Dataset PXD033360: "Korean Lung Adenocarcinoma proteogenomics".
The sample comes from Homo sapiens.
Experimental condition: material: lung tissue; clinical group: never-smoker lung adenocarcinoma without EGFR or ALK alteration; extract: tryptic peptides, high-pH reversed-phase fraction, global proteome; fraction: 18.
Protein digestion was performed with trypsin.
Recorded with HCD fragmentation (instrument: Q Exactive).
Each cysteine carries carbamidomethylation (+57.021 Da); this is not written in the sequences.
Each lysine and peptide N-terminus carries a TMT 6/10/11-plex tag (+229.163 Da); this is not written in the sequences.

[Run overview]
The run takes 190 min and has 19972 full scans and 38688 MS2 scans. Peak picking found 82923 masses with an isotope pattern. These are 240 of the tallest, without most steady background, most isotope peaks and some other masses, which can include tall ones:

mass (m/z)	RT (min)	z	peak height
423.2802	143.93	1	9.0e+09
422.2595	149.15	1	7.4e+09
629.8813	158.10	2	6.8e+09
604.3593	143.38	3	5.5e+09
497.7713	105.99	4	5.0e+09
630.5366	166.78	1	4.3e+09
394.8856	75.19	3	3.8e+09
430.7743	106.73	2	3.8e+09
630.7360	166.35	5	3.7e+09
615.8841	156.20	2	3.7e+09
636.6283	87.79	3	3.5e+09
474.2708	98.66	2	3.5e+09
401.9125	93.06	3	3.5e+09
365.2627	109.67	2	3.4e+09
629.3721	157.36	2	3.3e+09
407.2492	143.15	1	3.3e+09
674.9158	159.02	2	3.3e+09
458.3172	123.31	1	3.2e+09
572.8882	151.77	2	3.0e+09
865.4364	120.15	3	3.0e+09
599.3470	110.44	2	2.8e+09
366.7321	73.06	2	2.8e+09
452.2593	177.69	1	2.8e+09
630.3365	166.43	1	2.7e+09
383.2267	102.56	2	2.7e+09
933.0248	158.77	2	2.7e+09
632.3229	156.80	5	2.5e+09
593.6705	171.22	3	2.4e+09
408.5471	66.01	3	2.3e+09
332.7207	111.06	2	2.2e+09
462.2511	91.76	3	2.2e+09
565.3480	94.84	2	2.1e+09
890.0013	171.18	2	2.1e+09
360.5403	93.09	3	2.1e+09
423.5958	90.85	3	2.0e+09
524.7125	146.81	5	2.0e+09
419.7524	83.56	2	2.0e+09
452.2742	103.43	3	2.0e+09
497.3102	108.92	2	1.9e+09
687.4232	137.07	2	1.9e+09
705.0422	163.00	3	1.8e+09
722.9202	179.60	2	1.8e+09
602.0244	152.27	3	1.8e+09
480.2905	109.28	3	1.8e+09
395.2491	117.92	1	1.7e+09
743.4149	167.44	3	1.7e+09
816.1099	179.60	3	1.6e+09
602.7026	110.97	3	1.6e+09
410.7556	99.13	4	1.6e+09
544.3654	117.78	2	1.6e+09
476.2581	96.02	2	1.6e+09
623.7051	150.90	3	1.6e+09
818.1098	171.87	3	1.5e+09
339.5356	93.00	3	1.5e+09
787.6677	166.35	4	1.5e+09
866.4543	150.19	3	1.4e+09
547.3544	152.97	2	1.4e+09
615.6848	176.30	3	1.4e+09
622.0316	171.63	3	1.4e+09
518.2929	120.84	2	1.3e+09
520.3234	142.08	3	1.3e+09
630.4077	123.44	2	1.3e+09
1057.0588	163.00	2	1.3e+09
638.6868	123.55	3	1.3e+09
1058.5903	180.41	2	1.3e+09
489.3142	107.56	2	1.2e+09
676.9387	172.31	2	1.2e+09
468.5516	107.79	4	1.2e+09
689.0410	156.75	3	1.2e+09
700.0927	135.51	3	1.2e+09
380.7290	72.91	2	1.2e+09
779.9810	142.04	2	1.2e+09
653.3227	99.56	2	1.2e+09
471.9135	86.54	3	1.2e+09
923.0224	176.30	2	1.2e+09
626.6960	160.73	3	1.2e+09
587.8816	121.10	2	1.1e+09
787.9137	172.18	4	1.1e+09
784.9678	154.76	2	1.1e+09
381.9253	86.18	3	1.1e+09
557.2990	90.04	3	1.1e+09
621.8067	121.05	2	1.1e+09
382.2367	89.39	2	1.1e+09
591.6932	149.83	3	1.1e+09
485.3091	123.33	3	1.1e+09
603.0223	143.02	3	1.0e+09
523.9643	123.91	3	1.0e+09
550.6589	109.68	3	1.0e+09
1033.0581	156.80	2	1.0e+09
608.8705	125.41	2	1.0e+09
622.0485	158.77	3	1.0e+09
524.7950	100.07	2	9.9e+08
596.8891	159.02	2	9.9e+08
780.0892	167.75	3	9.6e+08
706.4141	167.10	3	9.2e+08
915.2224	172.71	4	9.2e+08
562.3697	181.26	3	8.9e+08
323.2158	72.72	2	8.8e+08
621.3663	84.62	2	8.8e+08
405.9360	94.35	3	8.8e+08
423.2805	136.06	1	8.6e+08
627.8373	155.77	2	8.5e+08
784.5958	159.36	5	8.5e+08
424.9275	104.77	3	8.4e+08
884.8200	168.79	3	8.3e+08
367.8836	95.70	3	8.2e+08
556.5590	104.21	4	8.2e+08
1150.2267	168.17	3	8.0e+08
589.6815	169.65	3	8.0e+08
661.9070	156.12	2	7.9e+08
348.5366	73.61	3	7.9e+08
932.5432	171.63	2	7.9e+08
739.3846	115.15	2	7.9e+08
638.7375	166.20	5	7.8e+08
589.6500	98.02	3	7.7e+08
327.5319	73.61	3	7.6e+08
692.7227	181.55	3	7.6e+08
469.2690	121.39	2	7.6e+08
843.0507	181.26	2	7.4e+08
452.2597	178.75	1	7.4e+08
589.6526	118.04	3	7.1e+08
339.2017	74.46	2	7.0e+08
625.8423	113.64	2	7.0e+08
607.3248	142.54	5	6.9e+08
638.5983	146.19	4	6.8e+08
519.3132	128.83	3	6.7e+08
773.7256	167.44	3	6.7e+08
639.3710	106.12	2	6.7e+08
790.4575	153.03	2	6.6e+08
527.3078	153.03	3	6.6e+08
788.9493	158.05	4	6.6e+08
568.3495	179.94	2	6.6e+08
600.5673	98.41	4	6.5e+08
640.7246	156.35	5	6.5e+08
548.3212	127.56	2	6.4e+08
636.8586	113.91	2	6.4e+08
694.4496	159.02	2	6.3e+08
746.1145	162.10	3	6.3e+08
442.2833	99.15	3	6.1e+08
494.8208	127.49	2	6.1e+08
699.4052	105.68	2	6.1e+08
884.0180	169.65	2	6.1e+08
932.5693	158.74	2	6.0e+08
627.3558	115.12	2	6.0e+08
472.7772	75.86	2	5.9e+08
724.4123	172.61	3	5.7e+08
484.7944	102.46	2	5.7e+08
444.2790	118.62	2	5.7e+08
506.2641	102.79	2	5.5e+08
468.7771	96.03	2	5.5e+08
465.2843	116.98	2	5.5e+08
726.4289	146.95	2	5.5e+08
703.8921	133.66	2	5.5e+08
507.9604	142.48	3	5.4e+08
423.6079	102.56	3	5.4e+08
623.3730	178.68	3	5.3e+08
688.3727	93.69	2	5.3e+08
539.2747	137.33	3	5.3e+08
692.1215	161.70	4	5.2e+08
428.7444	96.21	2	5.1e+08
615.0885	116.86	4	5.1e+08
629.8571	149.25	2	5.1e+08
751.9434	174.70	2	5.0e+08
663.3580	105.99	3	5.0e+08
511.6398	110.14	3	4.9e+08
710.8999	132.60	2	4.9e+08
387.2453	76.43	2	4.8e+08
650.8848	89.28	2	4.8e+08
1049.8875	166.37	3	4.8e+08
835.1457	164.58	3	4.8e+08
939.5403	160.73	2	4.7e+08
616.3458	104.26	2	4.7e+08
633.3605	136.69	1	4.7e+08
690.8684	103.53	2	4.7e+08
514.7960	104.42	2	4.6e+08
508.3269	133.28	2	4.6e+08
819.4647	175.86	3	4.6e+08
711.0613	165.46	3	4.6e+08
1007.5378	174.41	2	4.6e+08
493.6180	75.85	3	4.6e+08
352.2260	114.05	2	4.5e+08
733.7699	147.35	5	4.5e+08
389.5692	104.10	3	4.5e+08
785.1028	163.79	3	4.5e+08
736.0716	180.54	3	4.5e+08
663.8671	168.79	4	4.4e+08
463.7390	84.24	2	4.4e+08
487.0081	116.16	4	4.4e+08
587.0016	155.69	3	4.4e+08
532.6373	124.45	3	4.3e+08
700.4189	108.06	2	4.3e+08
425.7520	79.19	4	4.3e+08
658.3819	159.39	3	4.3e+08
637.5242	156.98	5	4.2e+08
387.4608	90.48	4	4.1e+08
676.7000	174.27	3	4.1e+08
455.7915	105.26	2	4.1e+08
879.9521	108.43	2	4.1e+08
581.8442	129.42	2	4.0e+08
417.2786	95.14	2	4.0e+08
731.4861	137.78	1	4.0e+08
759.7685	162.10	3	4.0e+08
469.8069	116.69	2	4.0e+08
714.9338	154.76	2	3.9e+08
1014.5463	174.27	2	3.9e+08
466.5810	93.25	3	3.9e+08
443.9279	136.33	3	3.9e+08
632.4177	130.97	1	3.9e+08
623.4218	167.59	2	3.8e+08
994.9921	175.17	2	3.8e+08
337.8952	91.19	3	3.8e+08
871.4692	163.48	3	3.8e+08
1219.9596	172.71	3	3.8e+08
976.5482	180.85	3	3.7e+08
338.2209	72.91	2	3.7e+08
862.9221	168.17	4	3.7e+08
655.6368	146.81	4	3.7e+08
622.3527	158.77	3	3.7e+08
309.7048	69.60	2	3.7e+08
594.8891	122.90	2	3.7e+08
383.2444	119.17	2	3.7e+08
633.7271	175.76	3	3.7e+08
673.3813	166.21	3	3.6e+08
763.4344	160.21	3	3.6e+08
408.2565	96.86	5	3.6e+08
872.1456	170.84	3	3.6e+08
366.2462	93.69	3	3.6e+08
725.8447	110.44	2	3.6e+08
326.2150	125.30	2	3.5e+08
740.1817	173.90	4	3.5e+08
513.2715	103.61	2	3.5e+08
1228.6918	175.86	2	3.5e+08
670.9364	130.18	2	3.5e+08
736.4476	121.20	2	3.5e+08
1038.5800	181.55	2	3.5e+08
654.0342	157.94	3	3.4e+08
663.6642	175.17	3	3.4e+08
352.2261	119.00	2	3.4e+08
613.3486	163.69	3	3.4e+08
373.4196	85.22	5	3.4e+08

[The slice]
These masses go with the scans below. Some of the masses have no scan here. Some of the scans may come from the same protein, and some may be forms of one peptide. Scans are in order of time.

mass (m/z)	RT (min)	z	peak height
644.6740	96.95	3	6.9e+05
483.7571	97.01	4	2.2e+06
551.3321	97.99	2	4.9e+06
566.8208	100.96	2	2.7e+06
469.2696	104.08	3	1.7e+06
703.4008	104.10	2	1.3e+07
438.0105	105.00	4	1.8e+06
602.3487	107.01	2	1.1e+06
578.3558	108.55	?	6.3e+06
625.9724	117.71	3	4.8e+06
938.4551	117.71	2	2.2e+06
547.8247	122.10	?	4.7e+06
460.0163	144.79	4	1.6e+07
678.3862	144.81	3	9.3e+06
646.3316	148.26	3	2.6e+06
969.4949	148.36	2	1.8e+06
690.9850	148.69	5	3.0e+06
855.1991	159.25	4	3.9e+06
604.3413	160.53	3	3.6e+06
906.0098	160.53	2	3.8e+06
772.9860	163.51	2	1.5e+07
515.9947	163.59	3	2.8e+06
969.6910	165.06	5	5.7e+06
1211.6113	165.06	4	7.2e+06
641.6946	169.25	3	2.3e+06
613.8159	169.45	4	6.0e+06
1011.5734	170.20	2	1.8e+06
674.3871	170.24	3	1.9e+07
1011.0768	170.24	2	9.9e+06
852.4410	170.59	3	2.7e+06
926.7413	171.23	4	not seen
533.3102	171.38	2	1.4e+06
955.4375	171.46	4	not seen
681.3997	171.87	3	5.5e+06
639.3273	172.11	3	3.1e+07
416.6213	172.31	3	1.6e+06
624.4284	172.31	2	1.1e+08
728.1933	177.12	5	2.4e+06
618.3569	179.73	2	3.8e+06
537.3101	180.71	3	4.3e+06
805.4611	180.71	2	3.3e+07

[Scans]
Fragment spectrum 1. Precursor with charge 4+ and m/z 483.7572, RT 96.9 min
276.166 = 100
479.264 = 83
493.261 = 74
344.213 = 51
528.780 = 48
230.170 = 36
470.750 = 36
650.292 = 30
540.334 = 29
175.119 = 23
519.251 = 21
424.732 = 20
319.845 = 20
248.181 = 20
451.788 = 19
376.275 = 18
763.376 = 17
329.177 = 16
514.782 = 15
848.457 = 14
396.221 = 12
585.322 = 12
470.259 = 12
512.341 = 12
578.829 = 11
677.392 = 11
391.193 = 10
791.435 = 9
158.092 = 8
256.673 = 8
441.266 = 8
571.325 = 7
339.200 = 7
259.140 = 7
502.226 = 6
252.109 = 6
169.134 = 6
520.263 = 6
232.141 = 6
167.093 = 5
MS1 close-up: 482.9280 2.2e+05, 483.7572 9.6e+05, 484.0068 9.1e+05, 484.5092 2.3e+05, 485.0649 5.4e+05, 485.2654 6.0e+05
Candidate sequences:
#1 NPVHNGHALLMQDTR, 99%
Peak assignments:
y1: 175.119
y2: 276.166
y3: 391.193
y4: 519.251
y5: 650.292
y6: 763.376
b1: 344.213
b2: 441.266
b3: 540.334
b4: 677.392
b4^2: 339.200
b5: 791.435
b5^2: 396.221
b6: 848.457
b6^2: 424.732
b7^2: 493.261
b7^3: 329.177
b8^2: 528.780
b9^2: 585.322
y1-NH3: 158.092
y2-NH3: 259.140
y4-NH3: 502.226
b8-NH3^2: 520.263
a3: 512.341
internal-HN: 252.109
tag ion: 230.170

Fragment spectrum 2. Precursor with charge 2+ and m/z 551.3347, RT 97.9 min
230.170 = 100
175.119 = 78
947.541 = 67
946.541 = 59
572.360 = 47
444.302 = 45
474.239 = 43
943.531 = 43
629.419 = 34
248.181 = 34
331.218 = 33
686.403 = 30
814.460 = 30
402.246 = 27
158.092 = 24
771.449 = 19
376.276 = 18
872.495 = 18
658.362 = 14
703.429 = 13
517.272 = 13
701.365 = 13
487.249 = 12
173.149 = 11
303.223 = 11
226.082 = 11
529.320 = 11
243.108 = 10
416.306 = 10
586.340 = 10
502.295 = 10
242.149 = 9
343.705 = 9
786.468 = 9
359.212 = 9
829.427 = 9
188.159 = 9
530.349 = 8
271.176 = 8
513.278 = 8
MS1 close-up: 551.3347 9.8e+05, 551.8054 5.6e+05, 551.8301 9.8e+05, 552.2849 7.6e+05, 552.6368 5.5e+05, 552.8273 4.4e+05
Candidate sequences:
#1 TIQNQLR, 99%
Peak assignments:
y1: 175.119
y5: 658.362
y6: 771.449
b1: 331.218
b2: 444.302
b3: 572.360
b4: 686.403
b5: 814.460
y1-NH3: 158.092
y2-NH3: 271.176
y4-NH3: 513.278
a1: 303.223
a2: 416.306
a5: 786.468
tag ion: 230.170

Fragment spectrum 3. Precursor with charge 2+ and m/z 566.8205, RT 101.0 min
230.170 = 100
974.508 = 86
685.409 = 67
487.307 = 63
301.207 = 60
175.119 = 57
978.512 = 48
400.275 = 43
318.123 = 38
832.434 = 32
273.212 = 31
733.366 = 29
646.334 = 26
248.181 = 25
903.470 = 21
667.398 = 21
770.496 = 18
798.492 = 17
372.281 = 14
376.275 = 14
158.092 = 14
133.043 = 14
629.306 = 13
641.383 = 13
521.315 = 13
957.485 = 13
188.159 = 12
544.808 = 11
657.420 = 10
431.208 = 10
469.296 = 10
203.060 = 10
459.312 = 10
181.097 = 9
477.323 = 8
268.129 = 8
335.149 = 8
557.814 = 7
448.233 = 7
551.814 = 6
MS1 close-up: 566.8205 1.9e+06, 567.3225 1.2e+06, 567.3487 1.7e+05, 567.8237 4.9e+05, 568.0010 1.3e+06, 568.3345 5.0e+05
Candidate sequences:
#1 AVSPTICR, 99%
Peak assignments:
y1: 175.119
y2: 335.149
y3: 448.233
y5: 646.334
y6: 733.366
y7: 832.434
b1: 301.207
b2: 400.275
b3: 487.307
b5: 685.409
b6: 798.492
y1-NH3: 158.092
y2-NH3: 318.123
y3-NH3: 431.208
y5-NH3: 629.306
b3-H2O: 469.296
b5-H2O: 667.398
a1: 273.212
a2: 372.281
a3: 459.312
a6: 770.496
parent-H2O^2: 557.814
imm C(cam): 133.043
tag ion: 230.170

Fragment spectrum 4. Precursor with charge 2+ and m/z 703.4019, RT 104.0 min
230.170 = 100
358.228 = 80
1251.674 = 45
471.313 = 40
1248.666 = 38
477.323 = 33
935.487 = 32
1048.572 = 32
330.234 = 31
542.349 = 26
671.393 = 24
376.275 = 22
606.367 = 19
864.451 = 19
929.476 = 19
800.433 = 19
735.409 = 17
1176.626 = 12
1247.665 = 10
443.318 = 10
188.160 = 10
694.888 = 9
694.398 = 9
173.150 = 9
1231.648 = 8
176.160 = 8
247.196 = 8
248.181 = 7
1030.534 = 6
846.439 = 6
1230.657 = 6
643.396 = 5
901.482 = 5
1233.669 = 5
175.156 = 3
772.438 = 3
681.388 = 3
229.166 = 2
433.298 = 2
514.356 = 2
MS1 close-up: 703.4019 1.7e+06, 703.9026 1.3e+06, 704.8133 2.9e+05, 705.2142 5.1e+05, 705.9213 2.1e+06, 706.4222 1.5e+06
Candidate sequences:
#1 QLAEEETK, 99%
Peak assignments:
y1: 376.275
y2: 477.323
y3: 606.367
y4: 735.409
y5: 864.451
y6: 935.487
y7: 1048.572
b1: 358.228
b2: 471.313
b3: 542.349
b4: 671.393
b5: 800.433
b6: 929.476
b7: 1030.534
y5-H2O: 846.439
a1: 330.234
a2: 443.318
a3: 514.356
a4: 643.396
a5: 772.438
a6: 901.482
parent-H2O^2: 694.398
parent-NH3^2: 694.888
tag ion: 230.170

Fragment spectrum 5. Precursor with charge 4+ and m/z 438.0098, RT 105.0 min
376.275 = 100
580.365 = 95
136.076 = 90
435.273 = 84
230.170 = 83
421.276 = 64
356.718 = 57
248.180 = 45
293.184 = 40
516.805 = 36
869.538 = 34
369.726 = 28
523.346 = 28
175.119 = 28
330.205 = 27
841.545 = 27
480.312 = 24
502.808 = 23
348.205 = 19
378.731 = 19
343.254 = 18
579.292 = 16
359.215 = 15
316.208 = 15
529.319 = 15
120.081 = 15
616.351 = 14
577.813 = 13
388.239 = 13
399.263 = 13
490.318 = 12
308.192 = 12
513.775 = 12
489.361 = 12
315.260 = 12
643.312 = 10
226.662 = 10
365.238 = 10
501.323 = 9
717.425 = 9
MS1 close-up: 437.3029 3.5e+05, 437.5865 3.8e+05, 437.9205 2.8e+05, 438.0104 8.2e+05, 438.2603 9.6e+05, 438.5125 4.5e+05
Candidate sequences:
#1 RATTPLYHGFK, 99%
Peak assignments:
y1: 376.275
y2: 523.346
y3: 580.365
y4: 717.425
y4^2: 359.215
b4^2: 330.205
b5^2: 378.731
b6: 869.538
b6^2: 435.273
b7^2: 516.805
b5-H2O^2: 369.726
a6: 841.545
imm F: 120.081
imm Y: 136.076
tag ion: 230.170

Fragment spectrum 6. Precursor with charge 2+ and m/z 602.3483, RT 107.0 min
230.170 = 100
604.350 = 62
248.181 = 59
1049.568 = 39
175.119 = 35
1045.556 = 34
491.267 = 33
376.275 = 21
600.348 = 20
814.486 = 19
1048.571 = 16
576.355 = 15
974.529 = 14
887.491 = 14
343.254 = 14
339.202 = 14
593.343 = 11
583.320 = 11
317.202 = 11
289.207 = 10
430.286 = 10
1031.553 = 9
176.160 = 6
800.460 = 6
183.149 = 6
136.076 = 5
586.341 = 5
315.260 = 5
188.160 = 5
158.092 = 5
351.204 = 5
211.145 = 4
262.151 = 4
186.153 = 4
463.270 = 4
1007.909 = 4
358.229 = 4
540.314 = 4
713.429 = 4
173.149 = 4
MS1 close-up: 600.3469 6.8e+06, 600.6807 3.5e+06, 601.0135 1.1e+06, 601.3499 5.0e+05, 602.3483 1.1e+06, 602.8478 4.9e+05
Candidate sequences:
#1 SSSLPLQSR, 99%
Peak assignments:
y1: 175.119
y2: 262.151
y5: 600.348
y6: 713.429
y7: 800.460
y8: 887.491
b1: 317.202
b3: 491.267
b4: 604.350
b6: 814.486
y1-NH3: 158.092
y5-NH3: 583.320
b4-H2O: 586.341
a1: 289.207
a3: 463.270
a4: 576.355
parent-H2O^2: 593.343
internal-PLQ: 339.202
tag ion: 230.170

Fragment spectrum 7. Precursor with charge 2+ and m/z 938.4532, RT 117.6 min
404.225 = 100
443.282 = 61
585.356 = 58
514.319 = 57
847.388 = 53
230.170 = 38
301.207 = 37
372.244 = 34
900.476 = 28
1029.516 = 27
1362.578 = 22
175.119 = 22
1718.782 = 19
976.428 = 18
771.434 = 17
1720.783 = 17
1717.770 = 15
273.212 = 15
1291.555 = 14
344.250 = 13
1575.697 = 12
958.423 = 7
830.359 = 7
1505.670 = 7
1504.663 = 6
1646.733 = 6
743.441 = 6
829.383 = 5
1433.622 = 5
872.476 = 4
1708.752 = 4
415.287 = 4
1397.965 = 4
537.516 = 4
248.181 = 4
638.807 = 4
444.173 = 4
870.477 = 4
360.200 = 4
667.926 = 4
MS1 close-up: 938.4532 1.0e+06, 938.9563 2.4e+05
Candidate sequences:
#1 AAAAAWEEPSSGN[Deamidated]GTAR, 98%
Peak assignments:
y1: 175.119
y4: 404.225
y9: 847.388
y10: 976.428
y12: 1291.555
y13: 1362.578
y14: 1433.622
y15: 1504.663
y16: 1575.697
b1: 301.207
b2: 372.244
b3: 443.282
b4: 514.319
b5: 585.356
b6: 771.434
b7: 900.476
b8: 1029.516
y9-H2O: 829.383
y9-NH3: 830.359
y10-H2O: 958.423
a1: 273.212
a2: 344.250
a3: 415.287
a6: 743.441
a7: 872.476
internal-PSSGN[Deamidated]: 444.173
tag ion: 230.170
y15+i: 1505.670

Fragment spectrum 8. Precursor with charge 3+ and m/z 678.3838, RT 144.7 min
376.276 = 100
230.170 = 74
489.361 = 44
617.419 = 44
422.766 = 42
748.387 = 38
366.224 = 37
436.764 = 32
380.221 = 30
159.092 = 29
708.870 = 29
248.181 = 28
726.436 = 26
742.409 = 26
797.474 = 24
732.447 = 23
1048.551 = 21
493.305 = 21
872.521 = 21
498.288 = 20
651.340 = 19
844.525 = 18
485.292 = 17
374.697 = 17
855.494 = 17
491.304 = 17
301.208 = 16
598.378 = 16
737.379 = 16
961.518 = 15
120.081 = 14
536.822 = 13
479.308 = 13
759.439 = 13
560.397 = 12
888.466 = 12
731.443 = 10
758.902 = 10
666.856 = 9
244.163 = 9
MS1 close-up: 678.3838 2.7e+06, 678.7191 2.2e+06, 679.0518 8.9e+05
Candidate sequences:
#1 REPFLLSGGDDGALK, 99%
Peak assignments:
y1: 376.276
y2: 489.361
y3: 560.397
y4: 617.419
y5: 732.447
y8: 961.518
y9: 1048.551
b4: 759.439
b4^2: 380.221
b5: 872.521
b5^2: 436.764
b6^2: 493.305
b7^2: 536.822
b11^2: 708.870
b12^2: 737.379
b2-NH3: 498.288
b4-NH3: 742.409
b5-NH3: 855.494
a4: 731.443
a5: 844.525
imm F: 120.081
tag ion: 230.170

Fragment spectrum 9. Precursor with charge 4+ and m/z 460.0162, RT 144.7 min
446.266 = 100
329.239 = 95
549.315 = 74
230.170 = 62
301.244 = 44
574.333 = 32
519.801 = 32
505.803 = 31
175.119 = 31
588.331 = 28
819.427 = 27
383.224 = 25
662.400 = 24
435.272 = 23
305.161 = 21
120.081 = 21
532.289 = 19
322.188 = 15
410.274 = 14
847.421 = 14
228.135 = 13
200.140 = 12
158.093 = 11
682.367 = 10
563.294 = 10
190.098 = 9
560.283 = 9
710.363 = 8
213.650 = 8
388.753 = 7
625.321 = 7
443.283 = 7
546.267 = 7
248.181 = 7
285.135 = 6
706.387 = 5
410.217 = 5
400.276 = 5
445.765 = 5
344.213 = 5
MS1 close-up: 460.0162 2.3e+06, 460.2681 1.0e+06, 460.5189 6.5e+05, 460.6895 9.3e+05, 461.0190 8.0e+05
Candidate sequences:
#1 VPPPRDFHINLFR, 99%
Peak assignments:
y1: 175.119
y2: 322.188
y3: 435.272
y4: 549.315
y5: 662.400
y11^2: 706.387
b1: 329.239
b5^2: 388.753
b6^2: 446.266
b7^2: 519.801
b8^2: 588.331
y1-NH3: 158.093
y2-NH3: 305.161
y4-NH3: 532.289
a1: 301.244
internal-IN-CO: 200.140
internal-IN: 228.135
internal-FH: 285.135
internal-PPPRD: 563.294
internal-PPPRDF: 710.363
imm F: 120.081
tag ion: 230.170

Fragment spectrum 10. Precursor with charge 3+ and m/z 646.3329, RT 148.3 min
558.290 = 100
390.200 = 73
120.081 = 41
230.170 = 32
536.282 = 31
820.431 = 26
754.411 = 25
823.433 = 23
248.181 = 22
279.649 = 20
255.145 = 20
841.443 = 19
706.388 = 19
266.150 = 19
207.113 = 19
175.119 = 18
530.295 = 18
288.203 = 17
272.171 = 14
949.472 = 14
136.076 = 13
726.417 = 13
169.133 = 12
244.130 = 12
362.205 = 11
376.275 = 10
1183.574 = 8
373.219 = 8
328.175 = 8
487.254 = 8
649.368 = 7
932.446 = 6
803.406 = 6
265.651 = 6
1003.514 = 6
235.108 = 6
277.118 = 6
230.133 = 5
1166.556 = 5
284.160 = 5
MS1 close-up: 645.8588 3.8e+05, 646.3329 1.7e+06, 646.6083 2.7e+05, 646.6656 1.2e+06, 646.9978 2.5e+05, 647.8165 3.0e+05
Candidate sequences:
#1 CPAPVSFENGIYTPR, 99%
Peak assignments:
y1: 175.119
y2: 272.171
y3: 373.219
y4: 536.282
y5: 649.368
y6: 706.388
y7: 820.431
y8: 949.472
y10: 1183.574
b1: 390.200
b2: 487.254
b3: 558.290
b5: 754.411
b6: 841.443
y2-NH3: 255.145
y7-NH3: 803.406
y8-NH3: 932.446
y10-NH3: 1166.556
b6-H2O: 823.433
a1: 362.205
a3: 530.295
a5: 726.417
internal-SF-CO: 207.113
internal-SF: 235.108
internal-PAP: 266.150
internal-FE: 277.118
internal-PVS: 284.160
imm F: 120.081
imm Y: 136.076
tag ion: 230.170

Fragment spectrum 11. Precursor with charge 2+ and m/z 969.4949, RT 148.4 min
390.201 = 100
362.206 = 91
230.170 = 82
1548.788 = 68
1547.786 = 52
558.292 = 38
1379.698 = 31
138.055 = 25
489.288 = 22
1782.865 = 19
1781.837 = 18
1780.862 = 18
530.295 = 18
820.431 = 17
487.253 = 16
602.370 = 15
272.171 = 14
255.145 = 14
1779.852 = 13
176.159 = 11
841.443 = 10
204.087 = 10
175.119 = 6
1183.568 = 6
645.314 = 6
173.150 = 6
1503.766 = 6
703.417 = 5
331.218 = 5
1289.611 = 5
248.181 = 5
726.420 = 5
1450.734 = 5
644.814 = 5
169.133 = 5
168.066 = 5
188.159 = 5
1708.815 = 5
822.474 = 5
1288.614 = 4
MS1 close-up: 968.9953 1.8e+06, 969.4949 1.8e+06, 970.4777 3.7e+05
Candidate sequences:
#1 CPAPVSFENGIYTPR selected as M+1, 99%
Peak assignments:
y1: 175.119
y2: 272.171
y7: 820.431
y10: 1183.568
y12: 1379.698
y13: 1450.734
y14: 1547.786
b1: 390.201
b2: 487.253
b3: 558.292
b6: 841.443
b10: 1288.614
y2-NH3: 255.145
a1: 362.206
a3: 530.295
tag ion: 230.170
b10+i: 1289.611
y14+i: 1548.788

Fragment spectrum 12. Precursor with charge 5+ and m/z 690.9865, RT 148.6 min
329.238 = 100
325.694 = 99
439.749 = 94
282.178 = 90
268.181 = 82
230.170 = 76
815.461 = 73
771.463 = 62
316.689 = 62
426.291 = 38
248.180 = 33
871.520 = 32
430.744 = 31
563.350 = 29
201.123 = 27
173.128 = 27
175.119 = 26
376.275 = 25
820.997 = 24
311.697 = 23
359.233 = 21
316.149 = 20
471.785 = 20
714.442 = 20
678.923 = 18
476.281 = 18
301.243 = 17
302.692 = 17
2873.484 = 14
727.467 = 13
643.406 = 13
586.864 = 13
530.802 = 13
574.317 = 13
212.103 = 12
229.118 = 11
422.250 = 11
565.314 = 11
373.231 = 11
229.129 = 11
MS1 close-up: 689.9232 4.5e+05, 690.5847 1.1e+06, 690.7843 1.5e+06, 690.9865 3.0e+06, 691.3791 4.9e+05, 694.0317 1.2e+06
Candidate sequences:
#1 VPHSLDLSSPNM[Oxidation]ANTVNAALKPLETLSR selected as M+1, 70%
#2 VPHSLDLSSP[Oxidation]NMANTVNAALKPLETLSR selected as M+1, 10%
#3 VPHSLDLSSPNM[Oxidation]AN[Deamidated]TVNAALKPLETLSR, 5%
Peak assignments (top candidate):
y1: 175.119
y4: 476.281
y7: 815.461
y8^2: 586.864
y9^2: 643.406
y10^2: 678.923
y11^2: 714.442
y12^2: 771.463
y13^2: 820.997
y14^2: 871.520
b1: 329.238
b2: 426.291
b3: 563.350
b3^2: 282.178
b4^2: 325.694
b6^2: 439.749
b4-H2O^2: 316.689
b5-H2O^2: 373.231
b6-H2O^2: 430.744
b8-H2O^2: 530.802
b9-H2O^2: 574.317
a1: 301.243
internal-SL-CO: 173.128
internal-SL: 201.123
internal-PN: 212.103
internal-LD: 229.118
internal-SLD: 316.149
tag ion: 230.170

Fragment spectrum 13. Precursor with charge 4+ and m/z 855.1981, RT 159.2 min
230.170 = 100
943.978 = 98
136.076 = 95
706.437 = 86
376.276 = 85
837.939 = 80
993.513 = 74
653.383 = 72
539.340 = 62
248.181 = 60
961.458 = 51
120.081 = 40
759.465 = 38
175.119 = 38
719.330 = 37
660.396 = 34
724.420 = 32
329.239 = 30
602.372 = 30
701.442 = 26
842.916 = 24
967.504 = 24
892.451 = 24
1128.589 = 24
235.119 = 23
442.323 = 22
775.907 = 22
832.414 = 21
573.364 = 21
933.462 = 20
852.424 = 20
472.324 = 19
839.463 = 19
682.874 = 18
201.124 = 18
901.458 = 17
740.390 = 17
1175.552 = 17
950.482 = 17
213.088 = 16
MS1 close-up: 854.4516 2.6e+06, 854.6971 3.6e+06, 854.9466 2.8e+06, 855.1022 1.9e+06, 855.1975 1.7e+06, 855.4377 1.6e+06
Candidate sequences:
#1 VLMSVLNDNSRDM[Oxidation]TEVISSLENANYK selected as M+1, 75%
#2 VLMSVLN[Deamidated]DNSRDM[Oxidation]TEVISSLENANYK, 5%
Peak assignments (top candidate):
y1: 376.276
y2: 539.340
y3: 653.383
y4: 724.420
y6: 967.504
b1: 329.239
b2: 442.323
b3: 573.364
b4: 660.396
b5: 759.465
y6-NH3: 950.482
b13-NH3^2: 852.424
imm Y: 136.076
tag ion: 230.170

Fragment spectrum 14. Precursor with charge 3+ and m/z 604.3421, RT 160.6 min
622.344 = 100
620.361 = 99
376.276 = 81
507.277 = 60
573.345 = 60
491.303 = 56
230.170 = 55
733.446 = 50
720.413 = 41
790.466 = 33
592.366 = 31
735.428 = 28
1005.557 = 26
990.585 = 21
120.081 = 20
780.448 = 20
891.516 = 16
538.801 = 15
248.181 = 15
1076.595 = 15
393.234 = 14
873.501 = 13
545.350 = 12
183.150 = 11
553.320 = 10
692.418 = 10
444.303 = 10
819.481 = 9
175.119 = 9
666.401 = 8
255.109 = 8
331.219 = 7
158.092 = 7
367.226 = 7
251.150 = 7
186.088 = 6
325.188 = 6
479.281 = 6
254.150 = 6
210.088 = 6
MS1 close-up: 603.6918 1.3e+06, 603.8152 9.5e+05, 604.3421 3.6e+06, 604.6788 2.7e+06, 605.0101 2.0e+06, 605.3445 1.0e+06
Candidate sequences:
#1 YNILGTNAIMDK, 99%
Peak assignments:
y1: 376.276
y2: 491.303
y3: 622.344
y4: 735.428
b1: 393.234
b2: 507.277
b3: 620.361
b4: 733.446
b5: 790.466
b6: 891.516
b7: 1005.557
b8: 1076.595
b6-H2O: 873.501
a2: 479.281
a3: 592.366
internal-NA-CO: 158.092
internal-NA: 186.088
tag ion: 230.170
Looks chimeric with: TLEFVPINLHLQR [z=3] - y1 175.119, b2 444.303, y4 553.320, b3 573.345, y5 666.401, b4 720.413, y6 780.448, b5 819.481, y8 990.585

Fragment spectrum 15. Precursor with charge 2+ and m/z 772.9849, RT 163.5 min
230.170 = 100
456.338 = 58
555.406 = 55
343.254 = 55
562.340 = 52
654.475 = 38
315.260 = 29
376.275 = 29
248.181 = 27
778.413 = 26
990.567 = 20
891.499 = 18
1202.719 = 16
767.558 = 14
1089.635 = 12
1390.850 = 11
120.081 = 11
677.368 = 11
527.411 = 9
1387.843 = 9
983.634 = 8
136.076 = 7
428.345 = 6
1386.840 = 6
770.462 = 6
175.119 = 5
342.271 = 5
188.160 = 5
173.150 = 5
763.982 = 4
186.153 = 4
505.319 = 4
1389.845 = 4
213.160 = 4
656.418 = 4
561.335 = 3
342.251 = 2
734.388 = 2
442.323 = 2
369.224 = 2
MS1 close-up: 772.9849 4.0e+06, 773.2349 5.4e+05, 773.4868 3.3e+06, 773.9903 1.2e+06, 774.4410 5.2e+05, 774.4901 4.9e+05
Candidate sequences:
#1 ILVVITDGEK, 99%
Peak assignments:
y1: 376.275
y2: 505.319
y3: 562.340
y4: 677.368
y5: 778.413
y6: 891.499
y7: 990.567
y8: 1089.635
y9: 1202.719
b1: 343.254
b2: 456.338
b3: 555.406
b4: 654.475
b5: 767.558
b7: 983.634
a1: 315.260
a2: 428.345
a3: 527.411
parent-H2O^2: 763.982
internal-LV: 213.160
tag ion: 230.170

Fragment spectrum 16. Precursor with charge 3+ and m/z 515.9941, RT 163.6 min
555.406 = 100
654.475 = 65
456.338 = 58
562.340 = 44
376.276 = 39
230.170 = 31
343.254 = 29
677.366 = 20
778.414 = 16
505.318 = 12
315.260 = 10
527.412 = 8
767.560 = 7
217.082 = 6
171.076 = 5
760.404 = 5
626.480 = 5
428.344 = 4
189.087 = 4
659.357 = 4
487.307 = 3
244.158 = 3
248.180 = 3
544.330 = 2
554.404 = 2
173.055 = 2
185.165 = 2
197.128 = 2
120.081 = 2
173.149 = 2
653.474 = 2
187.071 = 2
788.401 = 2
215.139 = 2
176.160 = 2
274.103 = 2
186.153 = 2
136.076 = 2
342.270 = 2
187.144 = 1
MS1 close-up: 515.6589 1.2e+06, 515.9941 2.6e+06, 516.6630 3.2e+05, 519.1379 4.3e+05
Candidate sequences:
#1 ILVVITDGEK selected as M+1, 99%
Peak assignments:
y1: 376.276
y2: 505.318
y3: 562.340
y4: 677.366
y5: 778.414
b1: 343.254
b2: 456.338
b3: 555.406
b4: 654.475
b5: 767.560
y2-H2O: 487.307
y2-H2O^2: 244.158
y3-H2O: 544.330
y4-H2O: 659.357
y5-H2O: 760.404
a1: 315.260
a2: 428.344
a3: 527.412
a4: 626.480
internal-DG: 173.055
internal-GE: 187.071
internal-IT-CO: 187.144
internal-TD-CO: 189.087
internal-IT-H2O: 197.128
internal-IT: 215.139
internal-TD: 217.082
internal-TDG: 274.103
tag ion: 230.170

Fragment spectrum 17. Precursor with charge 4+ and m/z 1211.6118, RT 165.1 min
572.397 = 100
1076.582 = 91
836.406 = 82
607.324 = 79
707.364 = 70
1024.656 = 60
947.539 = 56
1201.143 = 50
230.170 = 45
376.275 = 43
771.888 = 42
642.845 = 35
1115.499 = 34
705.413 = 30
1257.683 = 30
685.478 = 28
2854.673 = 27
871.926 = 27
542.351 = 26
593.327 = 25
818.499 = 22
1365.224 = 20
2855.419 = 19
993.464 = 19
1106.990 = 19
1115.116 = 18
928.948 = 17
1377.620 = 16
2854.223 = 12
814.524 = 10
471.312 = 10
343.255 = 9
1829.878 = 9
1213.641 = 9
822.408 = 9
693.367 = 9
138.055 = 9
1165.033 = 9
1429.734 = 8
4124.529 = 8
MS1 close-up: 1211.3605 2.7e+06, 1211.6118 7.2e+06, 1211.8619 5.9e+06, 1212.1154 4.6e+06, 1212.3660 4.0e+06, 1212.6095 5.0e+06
Candidate sequences:
#1 LQAYLEEHAEEEANEEDVLGDETEEEETKPIELPVK selected as M+1, 99%
Peak assignments:
y1: 376.275
y3: 572.397
y4: 685.478
y5: 814.524
y7: 1024.656
y15^2: 1115.116
y17^2: 1201.143
y18^2: 1257.683
b1: 343.255
b2: 471.312
b3: 542.351
b4: 705.413
b5: 818.499
b6: 947.539
b7: 1076.582
b8: 1213.641
b8^2: 607.324
b9^2: 642.845
b10^2: 707.364
b11^2: 771.888
b12^2: 836.406
b13^2: 871.926
b14^2: 928.948
b15^2: 993.464
b17^2: 1115.499
b18^2: 1165.033
b17-NH3^2: 1106.990
tag ion: 230.170

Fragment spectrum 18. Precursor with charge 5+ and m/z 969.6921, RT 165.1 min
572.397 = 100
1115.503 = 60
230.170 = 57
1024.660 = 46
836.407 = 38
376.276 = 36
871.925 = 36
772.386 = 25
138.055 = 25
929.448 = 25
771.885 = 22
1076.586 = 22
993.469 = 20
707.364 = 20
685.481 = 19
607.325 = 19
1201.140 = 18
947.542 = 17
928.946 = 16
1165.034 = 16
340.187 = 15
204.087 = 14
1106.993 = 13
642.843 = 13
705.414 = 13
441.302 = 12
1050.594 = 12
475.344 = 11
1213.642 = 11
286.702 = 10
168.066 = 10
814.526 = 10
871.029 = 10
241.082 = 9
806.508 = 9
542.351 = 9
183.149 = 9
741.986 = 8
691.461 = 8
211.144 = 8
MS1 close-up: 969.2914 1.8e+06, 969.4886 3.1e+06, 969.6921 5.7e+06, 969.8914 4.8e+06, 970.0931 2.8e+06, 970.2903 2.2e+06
Candidate sequences:
#1 LQAYLEEHAEEEANEEDVLGDETEEEETKPIELPVK selected as M+2, 99%
Peak assignments:
y1: 376.276
y2: 475.344
y3: 572.397
y3^2: 286.702
y4: 685.481
y5: 814.526
y7: 1024.660
y8^2: 691.461
y9^2: 741.986
y10^2: 806.508
y11^2: 871.029
y14^2: 1050.594
y17^2: 1201.140
b3: 542.351
b4: 705.414
b6: 947.542
b7: 1076.586
b8: 1213.642
b8^2: 607.325
b9^2: 642.843
b10^2: 707.364
b11^2: 771.885
b12^2: 836.407
b13^2: 871.925
b14^2: 928.946
b15^2: 993.469
b17^2: 1115.503
b18^2: 1165.034
b17-NH3^2: 1106.993
internal-PI-CO: 183.149
internal-PI: 211.144
internal-PIE: 340.187
tag ion: 230.170
b11^2+i: 772.386
b14^2+i: 929.448

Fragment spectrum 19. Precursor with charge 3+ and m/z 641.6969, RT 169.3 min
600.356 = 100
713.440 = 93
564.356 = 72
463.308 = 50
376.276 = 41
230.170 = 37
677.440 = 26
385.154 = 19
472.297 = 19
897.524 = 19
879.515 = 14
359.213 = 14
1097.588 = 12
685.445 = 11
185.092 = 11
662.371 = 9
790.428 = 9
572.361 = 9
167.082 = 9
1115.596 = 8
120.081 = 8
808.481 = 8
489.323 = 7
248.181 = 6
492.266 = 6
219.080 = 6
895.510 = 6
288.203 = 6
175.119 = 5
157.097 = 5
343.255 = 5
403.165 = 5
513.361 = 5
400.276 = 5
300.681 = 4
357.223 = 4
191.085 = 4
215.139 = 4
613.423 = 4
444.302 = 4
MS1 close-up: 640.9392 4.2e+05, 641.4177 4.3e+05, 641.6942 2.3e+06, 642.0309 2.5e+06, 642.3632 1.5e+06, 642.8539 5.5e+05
Candidate sequences:
#1 ELQLPSMSMLTSK, 99%
Peak assignments:
y1: 376.276
y2: 463.308
y3: 564.356
y4: 677.440
y5: 808.481
y6: 895.510
b1: 359.213
b2: 472.297
b3: 600.356
b4: 713.440
b6: 897.524
b8: 1115.596
b6-H2O: 879.515
b8-H2O: 1097.588
a2: 444.302
a3: 572.361
a4: 685.445
internal-PS-CO: 157.097
internal-PS-H2O: 167.082
internal-PS: 185.092
internal-SM-CO: 191.085
internal-LT: 215.139
internal-SM: 219.080
internal-PSMS: 403.165
tag ion: 230.170

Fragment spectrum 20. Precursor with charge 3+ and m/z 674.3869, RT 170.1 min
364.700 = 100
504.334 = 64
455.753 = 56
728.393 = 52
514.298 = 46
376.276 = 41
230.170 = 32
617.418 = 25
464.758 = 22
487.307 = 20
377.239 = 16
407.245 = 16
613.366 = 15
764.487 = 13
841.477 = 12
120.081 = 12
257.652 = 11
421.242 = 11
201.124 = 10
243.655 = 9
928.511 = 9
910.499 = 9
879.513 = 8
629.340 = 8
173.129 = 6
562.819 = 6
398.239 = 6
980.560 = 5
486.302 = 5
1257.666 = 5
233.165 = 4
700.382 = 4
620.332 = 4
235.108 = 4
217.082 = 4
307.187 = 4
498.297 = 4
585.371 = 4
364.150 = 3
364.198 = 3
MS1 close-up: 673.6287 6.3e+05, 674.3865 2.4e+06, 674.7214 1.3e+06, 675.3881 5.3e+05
Candidate sequences:
#1 FHVDISLTDFIQK, 99%
Peak assignments:
y1: 376.276
y2: 504.334
y3: 617.418
y4: 764.487
y5: 879.513
y6: 980.560
b1: 377.239
b2: 514.298
b2^2: 257.652
b3: 613.366
b3^2: 307.187
b4: 728.393
b4^2: 364.700
b5: 841.477
b5^2: 421.242
b6: 928.511
b6^2: 464.758
b9: 1257.666
b9^2: 629.340
y2-NH3: 487.307
b6-H2O: 910.499
b6-H2O^2: 455.753
b8-H2O^2: 562.819
b9-H2O^2: 620.332
a2: 486.302
a3: 585.371
internal-IS-CO: 173.129
internal-IS: 201.124
internal-TD: 217.082
internal-TDF: 364.150
imm F: 120.081
tag ion: 230.170

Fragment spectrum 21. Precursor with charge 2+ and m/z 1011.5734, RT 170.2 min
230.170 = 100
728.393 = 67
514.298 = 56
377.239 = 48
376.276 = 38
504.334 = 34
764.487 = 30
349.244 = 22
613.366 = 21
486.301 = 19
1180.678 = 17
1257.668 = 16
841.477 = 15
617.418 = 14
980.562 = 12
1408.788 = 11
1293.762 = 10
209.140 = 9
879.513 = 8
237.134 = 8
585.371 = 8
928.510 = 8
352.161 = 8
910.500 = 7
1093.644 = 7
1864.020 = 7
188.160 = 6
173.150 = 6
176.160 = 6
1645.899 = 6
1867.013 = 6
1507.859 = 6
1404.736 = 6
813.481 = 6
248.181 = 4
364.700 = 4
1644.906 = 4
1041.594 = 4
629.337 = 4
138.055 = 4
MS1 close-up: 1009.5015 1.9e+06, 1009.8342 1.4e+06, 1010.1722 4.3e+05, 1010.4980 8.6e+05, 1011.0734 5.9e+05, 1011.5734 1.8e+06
Candidate sequences:
#1 FHVDISLTDFIQK selected as M+1, 99%
Peak assignments:
y1: 376.276
y2: 504.334
y3: 617.418
y4: 764.487
y5: 879.513
y6: 980.562
y7: 1093.644
y8: 1180.678
y9: 1293.762
y10: 1408.788
y11: 1507.859
y12: 1644.906
b1: 377.239
b2: 514.298
b3: 613.366
b4: 728.393
b5: 841.477
b6: 928.510
b7: 1041.594
b9: 1257.668
b9^2: 629.337
b10: 1404.736
b6-H2O: 910.500
a1: 349.244
a2: 486.301
a3: 585.371
a5: 813.481
internal-HV-CO: 209.140
internal-HV: 237.134
internal-HVD: 352.161
tag ion: 230.170
y12+i: 1645.899

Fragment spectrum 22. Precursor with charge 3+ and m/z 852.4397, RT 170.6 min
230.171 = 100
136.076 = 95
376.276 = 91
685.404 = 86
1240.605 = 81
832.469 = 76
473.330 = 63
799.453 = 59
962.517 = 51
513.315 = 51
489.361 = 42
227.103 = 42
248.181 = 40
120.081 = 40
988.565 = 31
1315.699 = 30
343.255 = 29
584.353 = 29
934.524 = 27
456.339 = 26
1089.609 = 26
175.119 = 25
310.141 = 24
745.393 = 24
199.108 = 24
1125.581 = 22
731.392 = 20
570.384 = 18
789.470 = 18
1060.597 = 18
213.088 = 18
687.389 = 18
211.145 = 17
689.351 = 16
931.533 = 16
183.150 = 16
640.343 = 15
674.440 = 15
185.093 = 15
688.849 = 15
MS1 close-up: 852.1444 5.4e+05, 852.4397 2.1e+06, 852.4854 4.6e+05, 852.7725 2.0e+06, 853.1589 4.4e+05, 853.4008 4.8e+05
Candidate sequences:
#1 LLNDGGYYDPETGVFTAPLAGR, 99%
Peak assignments:
y1: 175.119
y5: 513.315
y6: 584.353
y8: 832.469
y9: 931.533
y10: 988.565
y11: 1089.609
y13: 1315.699
b1: 343.255
b2: 456.339
b3: 570.384
b4: 685.404
b6: 799.453
b7: 962.517
b8: 1125.581
b9: 1240.605
a7: 934.524
internal-PL-CO: 183.150
internal-DP-CO: 185.093
internal-PE-CO: 199.108
internal-PL: 211.145
internal-DP: 213.088
internal-PE: 227.103
imm F: 120.081
imm Y: 136.076
tag ion: 230.171

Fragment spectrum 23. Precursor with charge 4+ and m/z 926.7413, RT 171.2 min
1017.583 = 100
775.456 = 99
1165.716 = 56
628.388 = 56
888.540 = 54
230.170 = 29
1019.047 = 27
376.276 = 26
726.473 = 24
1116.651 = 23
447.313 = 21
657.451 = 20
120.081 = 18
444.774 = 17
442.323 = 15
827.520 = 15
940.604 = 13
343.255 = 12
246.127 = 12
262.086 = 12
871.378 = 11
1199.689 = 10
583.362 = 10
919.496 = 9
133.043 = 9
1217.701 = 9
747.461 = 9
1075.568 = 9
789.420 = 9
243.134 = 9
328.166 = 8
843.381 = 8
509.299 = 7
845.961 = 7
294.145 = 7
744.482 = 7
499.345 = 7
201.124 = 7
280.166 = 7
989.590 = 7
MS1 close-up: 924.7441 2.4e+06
Candidate sequences:
#1 LVGEFLEVTCINPTFICDHPQIM[Oxidation]SPLAK, 90%
Peak assignments:
y1: 376.276
y2: 447.313
y4: 657.451
y5: 744.482
b1: 343.255
b2: 442.323
b3: 499.345
b4: 628.388
b5: 775.456
b6: 888.540
b7: 1017.583
b8: 1116.651
b9: 1217.701
y5-H2O: 726.473
y6-CH4SO: 827.520
y7-CH4SO: 940.604
y9-CH4SO: 1165.716
b9-H2O: 1199.689
a5: 747.461
a7: 989.590
internal-VT: 201.124
internal-LE: 243.134
internal-TC: 262.086
imm F: 120.081
imm C(cam): 133.043
tag ion: 230.170

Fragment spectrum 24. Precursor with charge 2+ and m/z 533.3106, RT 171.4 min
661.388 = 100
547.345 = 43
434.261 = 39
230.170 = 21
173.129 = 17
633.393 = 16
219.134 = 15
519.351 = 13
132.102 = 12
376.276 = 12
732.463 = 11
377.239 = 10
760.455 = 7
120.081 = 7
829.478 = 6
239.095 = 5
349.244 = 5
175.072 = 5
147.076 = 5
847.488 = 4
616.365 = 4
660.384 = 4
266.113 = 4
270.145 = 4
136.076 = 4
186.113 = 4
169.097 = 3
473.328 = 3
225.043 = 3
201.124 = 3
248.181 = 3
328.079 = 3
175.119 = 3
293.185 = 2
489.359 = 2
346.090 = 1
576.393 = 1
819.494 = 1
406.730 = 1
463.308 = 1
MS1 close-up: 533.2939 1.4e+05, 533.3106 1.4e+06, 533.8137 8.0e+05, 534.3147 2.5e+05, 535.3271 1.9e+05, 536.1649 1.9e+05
Candidate sequences:
#1 FGLNVSSI, 99%
Peak assignments:
y1: 132.102
y2: 219.134
b1: 377.239
b2: 434.261
b3: 547.345
b4: 661.388
b5: 760.455
b6: 847.488
y2-H2O: 201.124
b6-H2O: 829.478
a1: 349.244
a3: 519.351
a4: 633.393
a5: 732.463
a6: 819.494
internal-SS-CO: 147.076
internal-SS: 175.072
imm F: 120.081
tag ion: 230.170

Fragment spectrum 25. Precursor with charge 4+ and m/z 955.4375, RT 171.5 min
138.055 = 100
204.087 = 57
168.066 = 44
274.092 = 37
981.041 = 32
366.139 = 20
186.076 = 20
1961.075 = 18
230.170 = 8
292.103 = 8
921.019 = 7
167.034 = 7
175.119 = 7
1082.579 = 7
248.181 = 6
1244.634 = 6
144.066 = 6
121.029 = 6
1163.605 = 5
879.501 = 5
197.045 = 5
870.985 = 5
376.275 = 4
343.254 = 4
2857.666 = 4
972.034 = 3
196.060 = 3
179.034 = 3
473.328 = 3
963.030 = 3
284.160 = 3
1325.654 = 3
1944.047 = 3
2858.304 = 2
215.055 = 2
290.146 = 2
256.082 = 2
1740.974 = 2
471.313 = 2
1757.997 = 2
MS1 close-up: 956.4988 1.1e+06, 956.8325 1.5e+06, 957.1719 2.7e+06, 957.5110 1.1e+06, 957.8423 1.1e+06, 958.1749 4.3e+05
Candidate sequences:
#1 LGALN[Glycan:HexNAc4Hex5Fuc1NeuAc1]SSLQLLEDR selected as M+1, 90%
Peak assignments:
y1: 175.119
y2: 290.146
b1: 343.254
b3: 471.313
HexNAc fragment: 138.055
HexNAc fragment: 144.066
HexNAc-2H2O: 168.066
HexNAc-H2O: 186.076
HexNAc: 204.087
NeuAc-H2O: 274.092
NeuAc: 292.103
HexHexNAc: 366.139
Y0^2: 879.501
Y1^2: 981.041
Y2^2: 1082.579
Y3^2: 1163.605
Y4^2: 1244.634
Y5^2: 1325.654
Y0: 1757.997
Y1: 1961.075
tag ion: 230.170

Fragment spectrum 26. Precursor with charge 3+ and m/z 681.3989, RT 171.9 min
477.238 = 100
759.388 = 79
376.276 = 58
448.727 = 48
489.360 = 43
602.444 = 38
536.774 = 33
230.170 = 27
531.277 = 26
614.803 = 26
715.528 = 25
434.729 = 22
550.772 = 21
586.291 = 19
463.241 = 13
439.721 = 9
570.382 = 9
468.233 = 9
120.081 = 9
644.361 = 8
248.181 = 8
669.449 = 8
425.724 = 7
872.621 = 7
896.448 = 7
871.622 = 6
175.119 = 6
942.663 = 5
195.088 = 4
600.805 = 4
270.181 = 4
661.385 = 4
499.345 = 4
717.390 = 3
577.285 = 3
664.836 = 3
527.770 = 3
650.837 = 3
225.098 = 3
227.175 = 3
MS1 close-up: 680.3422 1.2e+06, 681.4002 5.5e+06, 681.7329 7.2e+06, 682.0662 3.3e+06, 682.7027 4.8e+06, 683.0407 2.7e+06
Candidate sequences:
#1 WDLDHGFAGVILIK, 99%
Peak assignments:
y1: 376.276
y2: 489.360
y3: 602.444
y4: 715.528
y6: 871.622
y7: 942.663
b2: 531.277
b3: 644.361
b4: 759.388
b5: 896.448
b5^2: 448.727
b6^2: 477.238
b7^2: 550.772
b8^2: 586.291
b9^2: 614.803
b5-H2O^2: 439.721
b6-H2O^2: 468.233
b8-H2O^2: 577.285
internal-HG: 195.088
internal-IL: 227.175
internal-GVI: 270.181
imm F: 120.081
tag ion: 230.170

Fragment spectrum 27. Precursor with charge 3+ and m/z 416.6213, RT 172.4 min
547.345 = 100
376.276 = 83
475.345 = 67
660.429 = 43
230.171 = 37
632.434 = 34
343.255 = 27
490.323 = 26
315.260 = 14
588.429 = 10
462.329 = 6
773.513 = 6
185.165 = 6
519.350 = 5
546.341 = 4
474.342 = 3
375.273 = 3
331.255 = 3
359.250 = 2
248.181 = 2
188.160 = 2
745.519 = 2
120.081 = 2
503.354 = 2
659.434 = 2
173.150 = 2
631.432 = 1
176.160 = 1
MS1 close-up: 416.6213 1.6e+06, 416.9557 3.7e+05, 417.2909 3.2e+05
Candidate sequences:
#1 LFGLLVK, 99%
Peak assignments:
y1: 376.276
y2: 475.345
y3: 588.429
b1: 343.255
b2: 490.323
b3: 547.345
b4: 660.429
b5: 773.513
y1-NH3: 359.250
a1: 315.260
a2: 462.329
a3: 519.350
a4: 632.434
a5: 745.519
imm F: 120.081
tag ion: 230.171

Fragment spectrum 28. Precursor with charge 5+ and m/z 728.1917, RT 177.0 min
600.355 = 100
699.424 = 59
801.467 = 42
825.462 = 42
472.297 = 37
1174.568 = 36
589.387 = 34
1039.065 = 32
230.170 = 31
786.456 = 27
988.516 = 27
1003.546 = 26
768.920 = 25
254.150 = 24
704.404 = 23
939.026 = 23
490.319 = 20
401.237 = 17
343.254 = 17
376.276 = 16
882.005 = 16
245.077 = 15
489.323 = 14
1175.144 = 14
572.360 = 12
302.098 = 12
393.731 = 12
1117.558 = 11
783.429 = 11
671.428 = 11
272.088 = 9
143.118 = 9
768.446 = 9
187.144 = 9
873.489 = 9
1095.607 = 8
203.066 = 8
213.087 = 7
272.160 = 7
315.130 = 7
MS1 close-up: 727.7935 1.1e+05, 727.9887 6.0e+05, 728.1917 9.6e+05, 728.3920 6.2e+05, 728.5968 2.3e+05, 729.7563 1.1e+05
Candidate sequences:
#1 LEQVSSDEGIGTLAENLLEALREHPDVNK selected as M+2, 99%
Peak assignments:
y1: 376.276
y2: 490.319
y3: 589.387
y5: 801.467
y5^2: 401.237
y11^2: 768.920
y12^2: 825.462
y13^2: 882.005
y14^2: 939.026
y15^2: 1003.546
y16^2: 1039.065
y17^2: 1095.607
y19^3: 783.429
b1: 343.254
b2: 472.297
b3: 600.355
b4: 699.424
b5: 786.456
b6: 873.489
b7: 988.516
b8: 1117.558
b9: 1174.568
b5-H2O: 768.446
a3: 572.360
a4: 671.428
internal-SD: 203.066
internal-PD: 213.087
internal-DE: 245.077
internal-IGT-H2O: 254.150
internal-IGT: 272.160
internal-DEG: 302.098
internal-AEN: 315.130
tag ion: 230.170

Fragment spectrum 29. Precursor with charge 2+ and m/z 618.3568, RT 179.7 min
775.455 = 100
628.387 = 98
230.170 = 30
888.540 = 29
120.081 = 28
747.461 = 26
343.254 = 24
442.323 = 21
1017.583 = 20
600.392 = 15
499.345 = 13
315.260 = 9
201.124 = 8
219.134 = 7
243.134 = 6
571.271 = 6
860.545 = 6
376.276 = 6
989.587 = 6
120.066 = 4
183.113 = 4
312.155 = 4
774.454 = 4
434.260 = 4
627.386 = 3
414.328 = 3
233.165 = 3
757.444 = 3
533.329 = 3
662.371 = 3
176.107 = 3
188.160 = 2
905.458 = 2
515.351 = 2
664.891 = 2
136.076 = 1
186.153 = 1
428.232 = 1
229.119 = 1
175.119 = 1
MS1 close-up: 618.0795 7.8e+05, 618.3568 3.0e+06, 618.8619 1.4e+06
Compared with scan 23, the neutral mass is about 2468.24 Da lighter. Recurring here: scan 23's b1, b2, b3, b4, b5, b6 and b7.
Candidate sequences:
#1 LVGEFLEVT, 99%
Peak assignments:
y1: 120.066
y2: 219.134
b1: 343.254
b2: 442.323
b3: 499.345
b4: 628.387
b5: 775.455
b6: 888.540
b7: 1017.583
y2-H2O: 201.124
b5-H2O: 757.444
a1: 315.260
a2: 414.328
a4: 600.392
a5: 747.461
a6: 860.545
a7: 989.587
internal-EV: 229.119
internal-LE: 243.134
imm F: 120.081
tag ion: 230.170

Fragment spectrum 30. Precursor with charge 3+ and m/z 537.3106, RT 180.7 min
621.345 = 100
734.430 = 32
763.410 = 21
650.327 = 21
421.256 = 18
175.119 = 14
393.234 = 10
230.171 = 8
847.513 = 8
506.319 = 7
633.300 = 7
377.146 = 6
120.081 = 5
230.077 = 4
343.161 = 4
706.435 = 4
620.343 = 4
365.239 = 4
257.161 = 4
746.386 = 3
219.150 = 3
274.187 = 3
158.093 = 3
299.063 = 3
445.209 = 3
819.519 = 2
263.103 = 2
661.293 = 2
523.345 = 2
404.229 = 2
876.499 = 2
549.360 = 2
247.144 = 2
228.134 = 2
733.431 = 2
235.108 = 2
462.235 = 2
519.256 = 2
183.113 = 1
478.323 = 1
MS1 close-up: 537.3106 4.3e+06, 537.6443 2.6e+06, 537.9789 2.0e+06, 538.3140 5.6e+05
Candidate sequences:
#1 YLDLILNDFVR, 99%
Peak assignments:
y1: 175.119
y2: 274.187
y3: 421.256
y5: 650.327
y6: 763.410
y7: 876.499
b1: 393.234
b2: 506.319
b3: 621.345
b4: 734.430
b5: 847.513
y1-NH3: 158.093
y2-NH3: 257.161
y3-NH3: 404.229
y4-NH3: 519.256
y5-NH3: 633.300
y6-NH3: 746.386
a1: 365.239
a2: 478.323
a4: 706.435
a5: 819.519
internal-FV-CO: 219.150
internal-LN: 228.134
internal-ND: 230.077
internal-DF-CO: 235.108
internal-FV: 247.144
internal-DF: 263.103
internal-LND: 343.161
internal-NDF: 377.146
imm F: 120.081
tag ion: 230.171

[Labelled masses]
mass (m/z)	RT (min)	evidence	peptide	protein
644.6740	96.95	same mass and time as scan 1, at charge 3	NPVHNGHALLMQDTR	PAPSS2
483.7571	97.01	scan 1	NPVHNGHALLMQDTR	PAPSS2
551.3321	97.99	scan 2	TIQNQLR	ITGAM
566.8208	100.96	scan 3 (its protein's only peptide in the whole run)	AVSPTICR	NDUFV1 (rests on one peptide)
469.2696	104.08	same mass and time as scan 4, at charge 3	QLAEEETK	HUWE1
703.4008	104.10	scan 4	QLAEEETK	HUWE1
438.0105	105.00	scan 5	RATTPLYHGFK	UBR4
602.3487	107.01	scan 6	SSSLPLQSR	HUWE1
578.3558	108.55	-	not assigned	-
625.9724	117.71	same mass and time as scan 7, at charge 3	AAAAAWEEPSSGN[Deamidated]GTAR	RCC2
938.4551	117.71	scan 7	AAAAAWEEPSSGN[Deamidated]GTAR	RCC2
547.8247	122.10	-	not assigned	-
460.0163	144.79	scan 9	VPPPRDFHINLFR	C2
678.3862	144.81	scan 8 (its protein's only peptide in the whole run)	REPFLLSGGDDGALK	GRWD1 (rests on one peptide)
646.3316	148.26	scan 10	CPAPVSFENGIYTPR	C2
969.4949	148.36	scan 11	CPAPVSFENGIYTPR selected as M+1	C2
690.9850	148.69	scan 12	VPHSLDLSSPNM[Oxidation]ANTVNAALKPLETLSR selected as M+1 (modification uncertain)	HUWE1
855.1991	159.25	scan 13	VLMSVLNDNSRDM[Oxidation]TEVISSLENANYK selected as M+1 (uncertain)	C2
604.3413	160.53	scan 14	YNILGTNAIMDK	HNRNPUL1
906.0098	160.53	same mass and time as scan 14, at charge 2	YNILGTNAIMDK	HNRNPUL1
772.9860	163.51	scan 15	ILVVITDGEK	ITGAM
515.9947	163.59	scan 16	ILVVITDGEK selected as M+1	ITGAM
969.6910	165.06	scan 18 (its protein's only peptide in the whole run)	LQAYLEEHAEEEANEEDVLGDETEEEETKPIELPVK selected as M+2	SARNP (rests on one peptide)
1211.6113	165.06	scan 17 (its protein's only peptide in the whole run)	LQAYLEEHAEEEANEEDVLGDETEEEETKPIELPVK selected as M+1	SARNP (rests on one peptide)
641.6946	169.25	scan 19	ELQLPSMSMLTSK	HUWE1
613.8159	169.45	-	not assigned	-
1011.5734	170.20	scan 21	FHVDISLTDFIQK selected as M+1	KARS1
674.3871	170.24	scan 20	FHVDISLTDFIQK	KARS1
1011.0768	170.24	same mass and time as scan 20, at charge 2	FHVDISLTDFIQK	KARS1
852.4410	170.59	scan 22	LLNDGGYYDPETGVFTAPLAGR	EMILIN1
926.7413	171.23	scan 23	LVGEFLEVTCINPTFICDHPQIM[Oxidation]SPLAK	KARS1
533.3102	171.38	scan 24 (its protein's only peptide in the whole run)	FGLNVSSI	SARNP (rests on one peptide)
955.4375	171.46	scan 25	LGALN[Glycan:HexNAc4Hex5Fuc1NeuAc1]SSLQLLEDR selected as M+1	EMILIN1
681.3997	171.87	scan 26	WDLDHGFAGVILIK	CAPZB
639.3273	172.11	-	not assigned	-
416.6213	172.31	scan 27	LFGLLVK	HUWE1 (or a close relative)
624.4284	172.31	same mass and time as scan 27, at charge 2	LFGLLVK	HUWE1 (or a close relative)
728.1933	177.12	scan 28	LEQVSSDEGIGTLAENLLEALREHPDVNK selected as M+2	UBR4
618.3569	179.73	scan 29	LVGEFLEVT	KARS1
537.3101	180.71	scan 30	YLDLILNDFVR	KARS1
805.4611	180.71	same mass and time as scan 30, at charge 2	YLDLILNDFVR	KARS1

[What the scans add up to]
- Scans 2, 15 and 16: 2 peptides of Integrin alpha-M (ITGAM, P11215). These scans cover residues 252-261 and 323-329 of its 1152 residues.
- Scans 4, 6, 12, 19 and 27: 5 peptides of E3 ubiquitin-protein ligase HUWE1 (HUWE1, Q7Z6Z7). These scans cover residues 1066-1072, 2228-2255, 2593-2601, 2696-2703 and 3704-3716 of its 4374 residues. 1 of the peptides could also come from a close relative.
- Scans 5 and 28: 2 peptides of E3 ubiquitin-protein ligase UBR4 (UBR4, Q5T4S7). These scans cover residues 902-912 and 4751-4779 of its 5183 residues.
- Scans 9, 10, 11 and 13: 3 peptides of Complement C2 (C2, P06681). These scans cover residues 89-103, 304-329 and 722-734 of its 752 residues.
- Scans 17, 18 and 24: 2 peptides of SAP domain-containing ribonucleoprotein (SARNP, P82979). These scans cover residues 38-73 and 157-164 of its 210 residues.
- Scans 20, 21, 23, 29 and 30: 4 peptides of Lysine--tRNA ligase (KARS1, Q15046). These scans cover residues 99-111, 231-241 and 447-474 of its 597 residues.
- Scans 22 and 25: 2 peptides of EMILIN-1 (EMILIN1, Q9Y6C2). These scans cover residues 790-803 and 893-914 of its 1016 residues.